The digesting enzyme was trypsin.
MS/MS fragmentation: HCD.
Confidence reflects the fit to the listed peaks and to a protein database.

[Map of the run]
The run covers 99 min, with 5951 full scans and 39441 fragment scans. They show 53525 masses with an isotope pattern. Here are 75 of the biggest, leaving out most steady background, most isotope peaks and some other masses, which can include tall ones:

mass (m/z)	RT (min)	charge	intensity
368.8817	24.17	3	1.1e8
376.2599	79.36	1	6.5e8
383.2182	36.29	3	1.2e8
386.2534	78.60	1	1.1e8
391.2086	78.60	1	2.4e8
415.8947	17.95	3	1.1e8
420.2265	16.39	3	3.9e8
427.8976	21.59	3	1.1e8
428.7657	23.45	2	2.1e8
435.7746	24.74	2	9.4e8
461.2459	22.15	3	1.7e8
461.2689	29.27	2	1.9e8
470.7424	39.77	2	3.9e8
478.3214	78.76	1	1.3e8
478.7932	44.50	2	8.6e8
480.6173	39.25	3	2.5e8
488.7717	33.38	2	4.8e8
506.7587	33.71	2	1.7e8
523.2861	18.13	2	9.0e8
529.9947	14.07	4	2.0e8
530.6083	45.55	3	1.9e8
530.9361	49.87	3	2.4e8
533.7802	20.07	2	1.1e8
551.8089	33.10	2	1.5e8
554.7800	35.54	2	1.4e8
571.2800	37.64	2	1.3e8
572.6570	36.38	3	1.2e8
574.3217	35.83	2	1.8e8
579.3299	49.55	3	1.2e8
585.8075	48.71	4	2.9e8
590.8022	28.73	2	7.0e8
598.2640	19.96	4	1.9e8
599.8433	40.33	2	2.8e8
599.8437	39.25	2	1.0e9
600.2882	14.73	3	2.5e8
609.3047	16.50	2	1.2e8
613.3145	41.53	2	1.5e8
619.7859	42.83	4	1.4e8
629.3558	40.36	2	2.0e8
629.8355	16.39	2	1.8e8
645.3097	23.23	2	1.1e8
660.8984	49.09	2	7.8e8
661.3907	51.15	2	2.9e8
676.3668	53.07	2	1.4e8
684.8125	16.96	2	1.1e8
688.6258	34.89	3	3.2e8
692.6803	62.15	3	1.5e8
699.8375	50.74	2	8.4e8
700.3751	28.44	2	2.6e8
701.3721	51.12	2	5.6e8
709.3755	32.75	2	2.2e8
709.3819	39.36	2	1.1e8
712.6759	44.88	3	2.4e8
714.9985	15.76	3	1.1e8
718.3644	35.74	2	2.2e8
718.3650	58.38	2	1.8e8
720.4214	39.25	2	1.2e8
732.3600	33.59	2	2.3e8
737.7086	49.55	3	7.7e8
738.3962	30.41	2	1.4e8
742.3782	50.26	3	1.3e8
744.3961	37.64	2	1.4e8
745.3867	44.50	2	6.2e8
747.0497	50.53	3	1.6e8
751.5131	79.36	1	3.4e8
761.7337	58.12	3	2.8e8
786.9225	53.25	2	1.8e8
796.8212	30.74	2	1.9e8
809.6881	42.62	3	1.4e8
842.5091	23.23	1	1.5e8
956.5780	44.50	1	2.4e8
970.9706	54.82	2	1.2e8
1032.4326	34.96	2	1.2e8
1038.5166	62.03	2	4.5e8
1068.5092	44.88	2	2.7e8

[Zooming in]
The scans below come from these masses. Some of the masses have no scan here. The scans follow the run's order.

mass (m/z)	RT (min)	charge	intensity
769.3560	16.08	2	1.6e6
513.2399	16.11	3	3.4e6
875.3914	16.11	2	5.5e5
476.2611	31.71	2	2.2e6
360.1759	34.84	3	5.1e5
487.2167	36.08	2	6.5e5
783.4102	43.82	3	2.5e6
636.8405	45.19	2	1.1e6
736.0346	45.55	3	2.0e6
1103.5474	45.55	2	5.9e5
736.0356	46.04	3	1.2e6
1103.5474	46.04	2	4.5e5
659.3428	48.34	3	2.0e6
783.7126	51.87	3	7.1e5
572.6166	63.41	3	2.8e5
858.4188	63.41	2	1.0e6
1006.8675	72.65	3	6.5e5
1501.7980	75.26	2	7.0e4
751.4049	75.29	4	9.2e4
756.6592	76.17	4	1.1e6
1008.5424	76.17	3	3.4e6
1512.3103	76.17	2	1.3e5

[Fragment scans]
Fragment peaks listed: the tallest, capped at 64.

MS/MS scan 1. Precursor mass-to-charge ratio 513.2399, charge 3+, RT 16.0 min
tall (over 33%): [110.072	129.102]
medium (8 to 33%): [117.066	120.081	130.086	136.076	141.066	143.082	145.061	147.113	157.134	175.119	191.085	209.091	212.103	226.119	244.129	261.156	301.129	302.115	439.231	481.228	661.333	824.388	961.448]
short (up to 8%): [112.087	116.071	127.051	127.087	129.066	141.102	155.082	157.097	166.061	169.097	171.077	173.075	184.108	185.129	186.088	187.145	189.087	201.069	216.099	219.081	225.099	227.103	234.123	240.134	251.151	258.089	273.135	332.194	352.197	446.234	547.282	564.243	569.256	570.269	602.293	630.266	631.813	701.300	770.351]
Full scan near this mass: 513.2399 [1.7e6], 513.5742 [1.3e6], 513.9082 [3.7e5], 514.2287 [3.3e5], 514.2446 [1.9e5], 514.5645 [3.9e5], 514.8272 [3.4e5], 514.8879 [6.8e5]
Peptide call: GSMSTIHYNTNANK (firm)
Peaks accounted for:
y1-H2O: 129.102
H immonium: 110.072
y1-NH3: 130.086
Y immonium: 136.076
a2: 117.066
y1: 147.113
y8^2: 481.228
b2: 145.061
y2: 261.156
internal-SM-CO: 191.085
y7: 824.388
y6: 661.333
y2-NH3: 244.129
internal-HY: 301.129
y8: 961.448
internal-STIH: 439.231
internal-ST-H2O: 171.077
internal-IH: 251.151
internal-ST: 189.087
internal-HY-CO: 273.135
y3: 332.194
internal-NT: 216.099
internal-SM: 219.081
b3-H2O: 258.089
internal-NA: 186.088
y11^2: 631.813
internal-TIH: 352.197
b2-H2O: 127.051
y4: 446.234
internal-SM-H2O: 201.069
y5: 547.282

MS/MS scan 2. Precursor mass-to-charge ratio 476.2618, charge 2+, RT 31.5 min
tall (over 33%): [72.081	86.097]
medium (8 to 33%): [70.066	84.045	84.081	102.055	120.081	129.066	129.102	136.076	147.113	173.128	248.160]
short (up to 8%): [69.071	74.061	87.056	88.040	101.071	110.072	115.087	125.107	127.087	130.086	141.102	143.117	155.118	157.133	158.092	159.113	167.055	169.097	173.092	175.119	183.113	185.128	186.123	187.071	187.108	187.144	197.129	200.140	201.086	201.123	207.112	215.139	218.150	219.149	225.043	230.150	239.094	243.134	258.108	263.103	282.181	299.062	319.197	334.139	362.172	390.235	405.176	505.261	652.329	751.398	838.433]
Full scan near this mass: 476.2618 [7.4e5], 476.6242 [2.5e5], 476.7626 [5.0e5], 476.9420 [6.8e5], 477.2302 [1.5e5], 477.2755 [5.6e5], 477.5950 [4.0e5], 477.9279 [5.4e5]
Peptide call: LSVFDAATK (firm)
Peaks accounted for:
L/I immonium: 86.097
V immonium: 72.081
y1-H2O: 129.102
K-NH3 immonium: 84.081
a2: 173.128
F immonium: 120.081
y1: 147.113
y2: 248.160
b2: 201.123
y1-NH3: 130.086
y6: 652.329
y4: 390.235
y5: 505.261
y3: 319.197
internal-FDA: 334.139
internal-FD: 263.103
b2-H2O: 183.113
y4-NH3^2: 187.108
T immonium: 74.061
internal-DAA: 258.108
internal-VFD: 362.172
internal-AT: 173.092
y7: 751.398
D immonium: 88.040
y2-H2O: 230.150
y8: 838.433
internal-DA: 187.071
b3-H2O: 282.181
internal-FDAA: 405.176

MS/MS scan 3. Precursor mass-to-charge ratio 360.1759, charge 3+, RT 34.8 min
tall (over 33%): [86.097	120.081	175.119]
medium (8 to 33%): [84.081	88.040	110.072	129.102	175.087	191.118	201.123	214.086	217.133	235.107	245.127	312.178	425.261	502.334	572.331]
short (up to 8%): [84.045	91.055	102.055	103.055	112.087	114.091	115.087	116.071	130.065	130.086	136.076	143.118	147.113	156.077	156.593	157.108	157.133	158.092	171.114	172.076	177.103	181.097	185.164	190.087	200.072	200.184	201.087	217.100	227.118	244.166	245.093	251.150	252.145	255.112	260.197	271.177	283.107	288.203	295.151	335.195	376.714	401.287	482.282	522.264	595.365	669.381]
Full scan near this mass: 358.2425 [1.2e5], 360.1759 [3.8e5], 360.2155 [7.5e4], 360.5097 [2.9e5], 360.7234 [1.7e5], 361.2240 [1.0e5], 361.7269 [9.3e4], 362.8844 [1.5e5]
Peptide call: DFM(ox)PFLHR (firm)
Peaks accounted for:
F immonium: 120.081
L/I immonium: 86.097
y1: 175.119
a1: 88.040
H immonium: 110.072
a2: 235.107
y3: 425.261
y2: 312.178
y4: 572.331
internal-PF-CO: 217.133
internal-PF: 245.127
y1-NH3: 158.092
y5: 669.381
R-NH3 immonium: 112.087
y5^2: 335.195
b2-H2O: 245.093
y2-NH3: 295.151
y2^2: 156.593
internal-LH: 251.150
y1-H2O: 157.108

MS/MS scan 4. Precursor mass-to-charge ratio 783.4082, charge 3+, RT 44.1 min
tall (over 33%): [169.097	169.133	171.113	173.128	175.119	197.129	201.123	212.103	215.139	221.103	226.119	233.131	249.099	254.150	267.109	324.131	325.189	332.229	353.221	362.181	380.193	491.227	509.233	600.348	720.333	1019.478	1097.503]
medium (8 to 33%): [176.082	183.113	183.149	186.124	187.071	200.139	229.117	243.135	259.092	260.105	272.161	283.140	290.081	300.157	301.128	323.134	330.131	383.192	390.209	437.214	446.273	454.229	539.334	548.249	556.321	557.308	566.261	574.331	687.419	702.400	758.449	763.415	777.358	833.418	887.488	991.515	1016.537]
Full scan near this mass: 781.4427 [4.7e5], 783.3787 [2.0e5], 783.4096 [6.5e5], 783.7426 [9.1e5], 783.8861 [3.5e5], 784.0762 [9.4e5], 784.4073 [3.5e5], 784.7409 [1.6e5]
Peptide call: EHLEPNLEGLTVEEAIQNK(cam)K (tentative); else EHLEPNLEGLTVEEAIQNKK(cam) (speculative)
Fragments explained for the leading candidate:
b2: 267.109
b2-H2O: 249.099
b3: 380.193
internal-GLT-H2O: 254.150
b4-H2O: 491.227
b4: 509.233
internal-PNL: 325.189
b3-H2O: 362.181
y2: 332.229
b6: 720.333
b9: 1019.478
y8: 1016.537
y4-NH3: 557.308
internal-LEPN: 454.229
y3: 446.273
internal-GLT: 272.161
y7: 887.488
y4-H2O: 556.321
y5: 687.419
internal-EEA: 330.131
y4: 574.331
y6: 758.449
b7: 833.418
internal-LEG: 300.157

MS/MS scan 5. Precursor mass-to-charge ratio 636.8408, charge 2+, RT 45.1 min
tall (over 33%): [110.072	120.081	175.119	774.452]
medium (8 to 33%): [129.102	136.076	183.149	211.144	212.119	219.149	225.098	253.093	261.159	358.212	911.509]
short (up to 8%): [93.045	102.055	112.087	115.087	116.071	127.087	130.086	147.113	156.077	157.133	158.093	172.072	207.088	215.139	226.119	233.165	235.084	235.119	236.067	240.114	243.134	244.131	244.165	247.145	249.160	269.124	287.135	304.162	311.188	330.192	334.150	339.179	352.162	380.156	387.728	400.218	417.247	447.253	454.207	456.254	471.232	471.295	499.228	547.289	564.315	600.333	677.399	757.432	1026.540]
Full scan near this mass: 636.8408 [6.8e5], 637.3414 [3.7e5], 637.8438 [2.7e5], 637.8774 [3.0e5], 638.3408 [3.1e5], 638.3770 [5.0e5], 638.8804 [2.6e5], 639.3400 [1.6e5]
Peptide call: FVDHPLFLER (firm)
Peaks accounted for:
H immonium: 110.072
F immonium: 120.081
y6: 774.452
y1: 175.119
internal-DH-CO: 225.098
a2: 219.149
internal-DH: 253.093
internal-PL: 211.144
internal-PLF: 358.212
internal-PL-CO: 183.149
y7: 911.509
internal-LF: 261.159
y5: 677.399
a4: 471.232
y4: 564.315
y7-H2O^2: 447.253
y1-NH3: 158.093
y8: 1026.540
internal-VDH: 352.162
b2: 247.145
internal-HP: 235.119
internal-LF-CO: 233.165
y2-NH3: 287.135
R-NH3 immonium: 112.087
E immonium: 102.055
internal-LE-CO: 215.139
y6-NH3: 757.432
y3: 417.247
y2: 304.162
internal-LE: 243.134
y4-NH3: 547.289
internal-PLFL: 471.295
b4: 499.228
y3-NH3: 400.218
y6^2: 387.728
y7^2: 456.254

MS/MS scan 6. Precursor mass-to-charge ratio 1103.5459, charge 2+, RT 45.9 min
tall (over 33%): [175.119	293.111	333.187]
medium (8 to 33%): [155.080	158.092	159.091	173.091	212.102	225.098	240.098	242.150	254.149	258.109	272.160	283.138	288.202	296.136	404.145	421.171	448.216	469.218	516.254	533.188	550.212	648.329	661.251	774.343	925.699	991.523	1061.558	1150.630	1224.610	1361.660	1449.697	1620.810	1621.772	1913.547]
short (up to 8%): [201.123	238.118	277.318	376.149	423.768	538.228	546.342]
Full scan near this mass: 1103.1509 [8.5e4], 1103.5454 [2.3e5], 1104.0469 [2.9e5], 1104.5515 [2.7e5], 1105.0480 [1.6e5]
Peptide call: ATVAGWTASHYATQLTVDGTR (firm)
Peaks accounted for:
y3: 333.187
y1: 175.119
W immonium: 159.091
b3-H2O: 254.149
y11: 1224.610
y10: 1061.558
y1-NH3: 158.092
b3: 272.160
internal-SH: 225.098
y15: 1620.810
internal-ASH: 296.136
b2: 173.091
y6: 648.329
y4: 448.216
internal-QL: 242.150
y12: 1361.660
b2-H2O: 155.080
internal-TV: 201.123

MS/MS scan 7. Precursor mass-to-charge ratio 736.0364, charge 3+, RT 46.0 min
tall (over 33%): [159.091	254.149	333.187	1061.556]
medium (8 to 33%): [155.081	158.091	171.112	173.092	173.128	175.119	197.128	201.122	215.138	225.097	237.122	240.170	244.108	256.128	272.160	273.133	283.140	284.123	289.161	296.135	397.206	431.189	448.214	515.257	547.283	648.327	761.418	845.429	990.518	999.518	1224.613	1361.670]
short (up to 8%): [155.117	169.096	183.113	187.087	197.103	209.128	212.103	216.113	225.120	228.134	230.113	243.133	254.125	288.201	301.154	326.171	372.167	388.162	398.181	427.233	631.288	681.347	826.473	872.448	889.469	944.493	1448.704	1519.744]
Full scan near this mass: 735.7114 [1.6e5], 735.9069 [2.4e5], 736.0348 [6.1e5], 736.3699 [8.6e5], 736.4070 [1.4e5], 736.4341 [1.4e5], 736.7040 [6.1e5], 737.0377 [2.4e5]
The same neutral mass as scan 6, in a different charge state and at about the same time. Recurring here: that scan's b3, y1, y3, y4, y6, y10, y11 and y12.
Peptide call: ATVAGWTASHYATQLTVDGTR (firm)
Peaks accounted for:
y3: 333.187
b3-H2O: 254.149
W immonium: 159.091
y10: 1061.556
y1: 175.119
b2-H2O: 155.081
b2: 173.092
y11: 1224.613
y6: 648.327
y7: 761.418
internal-TV-CO: 173.128
y9: 990.518
internal-SH: 225.097
y5: 547.283
internal-LT: 215.138
y12: 1361.670
y1-NH3: 158.091
b3: 272.160
y4: 448.214
internal-TV: 201.122
internal-LT-H2O: 197.128
internal-VA: 171.112
internal-GW: 244.108
y4-NH3: 431.189
internal-ASH: 296.135
y13: 1448.704
internal-VAG: 228.134
internal-TQ-H2O: 212.103
internal-TV-H2O: 183.113
y8: 889.469
internal-GW-CO: 216.113
internal-HYA: 372.167
y14: 1519.744
internal-TQ: 230.113
internal-SH-CO: 197.103
y8-NH3: 872.448
y12^2: 681.347
internal-SHY: 388.162

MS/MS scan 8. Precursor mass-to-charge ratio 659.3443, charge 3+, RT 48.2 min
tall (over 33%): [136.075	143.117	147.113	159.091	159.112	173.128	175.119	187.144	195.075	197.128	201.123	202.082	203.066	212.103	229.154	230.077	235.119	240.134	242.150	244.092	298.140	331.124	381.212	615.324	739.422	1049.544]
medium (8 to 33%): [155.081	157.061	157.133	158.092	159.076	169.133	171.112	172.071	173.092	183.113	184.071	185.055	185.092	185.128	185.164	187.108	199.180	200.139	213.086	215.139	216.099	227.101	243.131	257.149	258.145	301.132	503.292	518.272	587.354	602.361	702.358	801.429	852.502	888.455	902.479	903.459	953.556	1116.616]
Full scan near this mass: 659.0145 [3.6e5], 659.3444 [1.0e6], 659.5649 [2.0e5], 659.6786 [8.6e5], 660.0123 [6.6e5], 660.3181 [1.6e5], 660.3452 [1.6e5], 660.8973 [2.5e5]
Peptide call: NDATLSGSLYTLHVSQIR at M+1 (good)
Peaks accounted for:
y1: 175.119
Y immonium: 136.075
b2: 230.077
y6: 739.422
a2: 202.082
internal-LSG-H2O: 240.134
y8: 953.556
y5: 602.361
y9: 1116.616
y4: 503.292
y1-NH3: 158.092
y7: 852.502
internal-LSG: 258.145

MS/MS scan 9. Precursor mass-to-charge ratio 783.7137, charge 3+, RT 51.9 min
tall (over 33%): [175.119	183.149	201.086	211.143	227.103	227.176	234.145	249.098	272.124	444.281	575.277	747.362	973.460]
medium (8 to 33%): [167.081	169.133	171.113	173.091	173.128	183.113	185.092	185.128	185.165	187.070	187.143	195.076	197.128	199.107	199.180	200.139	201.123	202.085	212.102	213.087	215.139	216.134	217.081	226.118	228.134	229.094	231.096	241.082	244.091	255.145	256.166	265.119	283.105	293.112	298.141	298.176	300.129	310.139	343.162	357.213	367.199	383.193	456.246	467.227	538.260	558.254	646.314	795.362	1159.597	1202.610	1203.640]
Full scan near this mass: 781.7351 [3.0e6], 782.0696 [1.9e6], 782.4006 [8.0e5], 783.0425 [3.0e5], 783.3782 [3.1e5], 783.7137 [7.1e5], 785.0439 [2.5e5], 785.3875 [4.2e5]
Peptide call: AEALAALNNAFNSSPETAPSTDR at M+2 (good)
Peaks accounted for:
y1: 175.119
b2: 201.086
y9: 973.460
b3: 272.124
y5: 575.277
y7: 747.362
a2: 173.091
b4-H2O: 367.199
b5: 456.246
internal-ALA: 256.166
y6: 646.314
internal-NNA: 300.129
y5-NH3: 558.254

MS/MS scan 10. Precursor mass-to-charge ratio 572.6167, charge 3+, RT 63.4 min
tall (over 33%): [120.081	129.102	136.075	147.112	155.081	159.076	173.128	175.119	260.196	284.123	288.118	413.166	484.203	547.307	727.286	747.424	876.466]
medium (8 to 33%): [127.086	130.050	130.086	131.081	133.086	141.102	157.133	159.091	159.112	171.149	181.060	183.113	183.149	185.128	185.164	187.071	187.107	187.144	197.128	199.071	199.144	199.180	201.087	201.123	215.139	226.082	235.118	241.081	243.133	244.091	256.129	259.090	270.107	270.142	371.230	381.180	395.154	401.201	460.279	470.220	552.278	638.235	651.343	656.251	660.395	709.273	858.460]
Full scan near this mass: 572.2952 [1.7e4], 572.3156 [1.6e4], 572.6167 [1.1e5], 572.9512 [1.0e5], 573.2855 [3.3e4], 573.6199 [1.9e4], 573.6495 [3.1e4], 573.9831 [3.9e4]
Peptide call: QDPGEEAIESLSAELK (firm)
Peaks accounted for:
internal-PGE: 284.123
y1-H2O: 129.102
internal-PGEE: 413.166
y2: 260.196
b7: 727.286
y5: 547.307
y1: 147.112
internal-SAE: 288.118
internal-PGEEA: 484.203
y7: 747.424
y8: 876.466
y1-NH3: 130.086
b6: 656.251
y3-H2O: 371.230
y4: 460.279
b2: 244.091
b7-H2O: 709.273
internal-AIES: 401.201
internal-DPG: 270.107
b6-H2O: 638.235
y6: 660.395
b2-H2O: 226.082
y8-H2O: 858.460

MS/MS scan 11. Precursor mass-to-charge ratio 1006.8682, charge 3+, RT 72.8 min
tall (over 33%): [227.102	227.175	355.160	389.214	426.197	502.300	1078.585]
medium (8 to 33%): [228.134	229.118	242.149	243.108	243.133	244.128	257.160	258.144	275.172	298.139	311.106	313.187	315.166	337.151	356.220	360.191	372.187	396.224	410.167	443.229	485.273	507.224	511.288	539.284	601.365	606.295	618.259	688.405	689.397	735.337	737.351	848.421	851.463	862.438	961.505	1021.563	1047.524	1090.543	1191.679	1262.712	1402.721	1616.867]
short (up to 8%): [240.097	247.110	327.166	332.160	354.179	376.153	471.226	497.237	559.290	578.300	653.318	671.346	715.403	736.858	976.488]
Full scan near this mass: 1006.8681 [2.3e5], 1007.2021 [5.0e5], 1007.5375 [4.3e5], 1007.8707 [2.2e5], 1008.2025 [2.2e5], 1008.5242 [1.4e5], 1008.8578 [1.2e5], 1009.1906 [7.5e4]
Peptide call: LLEPVYM(ox)VEIQAPEQALGGIYSVLNQK (firm)
Peaks accounted for:
internal-PEQ: 355.160
internal-EP: 227.102
y3: 389.214
internal-QAPE: 426.197
y10: 1078.585
y4: 502.300
b2: 227.175
y7: 851.463
internal-PVYM(ox)VE: 735.337
y6: 688.405
internal-PVYM(ox): 507.224
y3-NH3: 372.187
y2-NH3: 258.144
internal-PVYM(ox)V: 606.295
b9: 1090.543
y9: 1021.563
internal-LN: 228.134
y2: 275.172
internal-PVY: 360.191
y11: 1191.679
b3: 356.220
y5: 601.365
y15: 1616.867
b8: 961.505
internal-YM(ox): 311.106
internal-LE: 243.133
y2-H2O: 257.160
internal-NQ: 243.108
internal-PEQ-H2O: 337.151
internal-IQ: 242.149
y4-NH3: 485.273
internal-VE: 229.118
internal-IQA: 313.187
b12: 1402.721
internal-APE: 298.139
y9^2: 511.288
b7: 862.438
internal-PEQAL: 539.284
y12: 1262.712
internal-M(ox)VE: 376.153
b6: 715.403
internal-M(ox)V: 247.110

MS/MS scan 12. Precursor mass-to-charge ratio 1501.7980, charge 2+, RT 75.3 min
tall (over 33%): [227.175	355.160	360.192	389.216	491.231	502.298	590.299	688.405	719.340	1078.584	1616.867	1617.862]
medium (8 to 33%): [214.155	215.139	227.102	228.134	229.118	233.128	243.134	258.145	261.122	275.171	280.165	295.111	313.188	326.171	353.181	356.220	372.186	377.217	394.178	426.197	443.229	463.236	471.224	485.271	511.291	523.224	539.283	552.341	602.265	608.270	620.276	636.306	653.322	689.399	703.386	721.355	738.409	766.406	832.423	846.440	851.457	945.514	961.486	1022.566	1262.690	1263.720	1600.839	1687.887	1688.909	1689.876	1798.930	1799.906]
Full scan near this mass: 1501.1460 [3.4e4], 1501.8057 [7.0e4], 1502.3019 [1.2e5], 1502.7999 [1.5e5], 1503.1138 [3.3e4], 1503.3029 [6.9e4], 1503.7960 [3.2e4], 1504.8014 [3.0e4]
Compared with scan 11, this peptide measures about 16.00 Da lighter. The peaks in common include that scan's y2, y3, y4, y6, y7, y10, y12 and y15. Shifted by that mass: scan 11's b7 to 846.440, b8 to 945.514.
Peptide call: LLEPVYMVEIQAPEQALGGIYSVLNQK (firm)
Peaks accounted for:
internal-PVY: 360.192
internal-PEQ: 355.160
y15+i: 1617.862
internal-PVYM: 491.231
internal-PVYMVE: 719.340
y4: 502.298
y3: 389.216
y15: 1616.867
internal-PVYMV: 590.299
y10: 1078.584
y6: 688.405
b2: 227.175
y7: 851.457
internal-QAPE: 426.197
y3-NH3: 372.186
y2-NH3: 258.145
internal-PEQAL: 539.283
y16: 1687.887
internal-VYM: 394.178
y17-NH3: 1798.930
y4-NH3: 485.271
y2: 275.171
internal-LGG: 228.134
y12: 1262.690
internal-YMVE: 523.224
b5: 552.341
b8: 945.514
b7: 846.440
internal-IQA: 313.188
b3: 356.220
internal-EPV: 326.171

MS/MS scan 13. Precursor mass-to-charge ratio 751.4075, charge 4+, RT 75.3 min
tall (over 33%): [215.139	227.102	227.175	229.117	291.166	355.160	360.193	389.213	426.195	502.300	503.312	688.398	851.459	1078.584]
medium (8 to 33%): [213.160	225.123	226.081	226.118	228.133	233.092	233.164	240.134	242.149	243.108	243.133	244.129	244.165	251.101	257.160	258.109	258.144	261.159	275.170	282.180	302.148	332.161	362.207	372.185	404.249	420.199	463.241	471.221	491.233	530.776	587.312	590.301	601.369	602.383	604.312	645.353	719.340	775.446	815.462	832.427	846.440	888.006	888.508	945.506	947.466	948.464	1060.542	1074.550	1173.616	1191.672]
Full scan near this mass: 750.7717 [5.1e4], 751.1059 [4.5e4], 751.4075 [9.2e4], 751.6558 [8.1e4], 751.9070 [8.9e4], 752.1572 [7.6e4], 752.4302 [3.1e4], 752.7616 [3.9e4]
Same neutral mass as scan 12, in a different charge state and at about the same time. Recurring here: scan 12's b7, b8, y2, y3, y4, y6, y7 and y10.
Peptide call: LLEPVYMVEIQAPEQALGGIYSVLNQK (good)
Peaks accounted for:
internal-PEQ: 355.160
y3: 389.213
b2: 227.175
y4: 502.300
internal-QAPE: 426.195
y7: 851.459
y10: 1078.584
internal-PVY: 360.193
y6: 688.398
internal-PVYMVE: 719.340
y3-NH3: 372.185
internal-LGG: 228.133
internal-PVYM: 491.233
internal-PVYMV: 590.301
y5: 601.369
internal-ALG: 242.149
y2-NH3: 258.144
b7: 846.440
y11: 1191.672
y2: 275.170
b8: 945.506
b9: 1074.550
y2-H2O: 257.160

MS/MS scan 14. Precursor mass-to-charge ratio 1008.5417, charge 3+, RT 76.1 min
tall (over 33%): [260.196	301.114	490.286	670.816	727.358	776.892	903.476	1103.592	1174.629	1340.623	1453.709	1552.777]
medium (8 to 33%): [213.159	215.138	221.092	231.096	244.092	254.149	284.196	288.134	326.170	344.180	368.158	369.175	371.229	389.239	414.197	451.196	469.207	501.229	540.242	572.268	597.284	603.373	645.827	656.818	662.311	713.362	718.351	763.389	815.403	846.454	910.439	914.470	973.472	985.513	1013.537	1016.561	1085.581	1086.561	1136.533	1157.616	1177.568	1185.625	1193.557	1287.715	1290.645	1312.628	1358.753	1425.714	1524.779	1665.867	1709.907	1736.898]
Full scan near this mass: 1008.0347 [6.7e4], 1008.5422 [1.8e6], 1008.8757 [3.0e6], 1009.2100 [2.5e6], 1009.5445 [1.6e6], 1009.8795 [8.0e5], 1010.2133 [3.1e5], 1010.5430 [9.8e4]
Peptide call: YGFTAVDRPEGFLVLAIASLGNEITELK (firm)
Peaks accounted for:
y8: 903.476
y4: 490.286
y10: 1103.592
b13^2: 727.358
b13: 1453.709
y2: 260.196
y11: 1174.629
b12: 1340.623
b12^2: 670.816
b14: 1552.777
b14^2: 776.892
internal-GNE: 301.114
y9: 1016.561
internal-LV: 213.159
y3-H2O: 371.229
a14: 1524.779
y5: 603.373
y7: 846.454
b16: 1736.898
y12: 1287.715
y10-NH3: 1086.561
y3: 389.239
internal-TE: 231.096
internal-LGNE: 414.197
a13: 1425.714
b8: 910.439
b2: 221.092
internal-NE: 244.092
b13-H2O^2: 718.351
y13: 1358.753
internal-EIT: 344.180
b11: 1193.557
b3: 368.158
b10: 1136.533
b4-H2O: 451.196
b11^2: 597.284
a12: 1312.628
b15: 1665.867
internal-EIT-H2O: 326.170
internal-VLA: 284.196
b5: 540.242
y10-H2O: 1085.581
internal-IT: 215.138
b4: 469.207

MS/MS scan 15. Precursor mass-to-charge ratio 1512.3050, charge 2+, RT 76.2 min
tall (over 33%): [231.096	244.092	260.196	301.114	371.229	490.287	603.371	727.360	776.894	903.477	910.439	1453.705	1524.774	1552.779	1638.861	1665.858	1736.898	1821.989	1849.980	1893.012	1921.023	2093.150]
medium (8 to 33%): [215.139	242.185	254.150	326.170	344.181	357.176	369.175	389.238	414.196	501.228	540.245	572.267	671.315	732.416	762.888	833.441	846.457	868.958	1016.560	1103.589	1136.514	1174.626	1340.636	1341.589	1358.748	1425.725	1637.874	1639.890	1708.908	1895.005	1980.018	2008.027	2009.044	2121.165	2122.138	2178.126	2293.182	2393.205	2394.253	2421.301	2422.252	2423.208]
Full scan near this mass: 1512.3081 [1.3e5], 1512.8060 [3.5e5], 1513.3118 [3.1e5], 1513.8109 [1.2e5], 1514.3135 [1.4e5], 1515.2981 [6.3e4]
Same neutral mass as scan 14, at another charge and at about the same time. Shared peaks include that scan's y4, y5, y7, y8, y9, y10, y11 and y13.
Peptide call: YGFTAVDRPEGFLVLAIASLGNEITELK (firm)
Peaks accounted for:
y4: 490.287
y2: 260.196
a17: 1821.989
b16: 1736.898
y3-H2O: 371.229
b14: 1552.779
b17: 1849.980
b18: 1921.023
b14^2: 776.894
b15: 1665.858
internal-TE: 231.096
internal-GNE: 301.114
y5: 603.371
b13: 1453.705
y8: 903.477
b8: 910.439
a18: 1893.012
a14: 1524.774
internal-NE: 244.092
a16: 1708.908
a15: 1637.874
internal-EIT: 344.181
y3: 389.238
y11: 1174.626
b16^2: 868.958
b19+i: 2009.044
internal-EIT-H2O: 326.170
internal-IT: 215.139
internal-LGNE: 414.196
b19: 2008.027
y10: 1103.589
b15^2: 833.441
internal-NEI: 357.176
y6: 732.416
y7: 846.457
y2-H2O: 242.185
y9: 1016.560
b12: 1340.636
b5: 540.245
y13: 1358.748

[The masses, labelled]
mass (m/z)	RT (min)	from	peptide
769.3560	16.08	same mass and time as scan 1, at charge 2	GSMSTIHYNTNANK
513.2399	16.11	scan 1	GSMSTIHYNTNANK
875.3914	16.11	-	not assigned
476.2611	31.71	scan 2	LSVFDAATK
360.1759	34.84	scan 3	DFM(ox)PFLHR
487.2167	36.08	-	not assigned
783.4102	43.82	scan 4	EHLEPNLEGLTVEEAIQNK(cam)K (only a guess)
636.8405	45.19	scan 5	FVDHPLFLER
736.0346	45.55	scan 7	ATVAGWTASHYATQLTVDGTR
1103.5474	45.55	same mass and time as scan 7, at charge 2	ATVAGWTASHYATQLTVDGTR
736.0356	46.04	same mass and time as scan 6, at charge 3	ATVAGWTASHYATQLTVDGTR
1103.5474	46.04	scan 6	ATVAGWTASHYATQLTVDGTR
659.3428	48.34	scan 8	NDATLSGSLYTLHVSQIR at M+1
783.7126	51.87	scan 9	AEALAALNNAFNSSPETAPSTDR at M+2
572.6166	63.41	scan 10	QDPGEEAIESLSAELK
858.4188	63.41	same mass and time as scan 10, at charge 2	QDPGEEAIESLSAELK
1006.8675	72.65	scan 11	LLEPVYM(ox)VEIQAPEQALGGIYSVLNQK
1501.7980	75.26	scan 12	LLEPVYMVEIQAPEQALGGIYSVLNQK
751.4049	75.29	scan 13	LLEPVYMVEIQAPEQALGGIYSVLNQK
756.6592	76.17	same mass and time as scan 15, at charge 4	YGFTAVDRPEGFLVLAIASLGNEITELK
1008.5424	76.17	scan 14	YGFTAVDRPEGFLVLAIASLGNEITELK
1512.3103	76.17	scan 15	YGFTAVDRPEGFLVLAIASLGNEITELK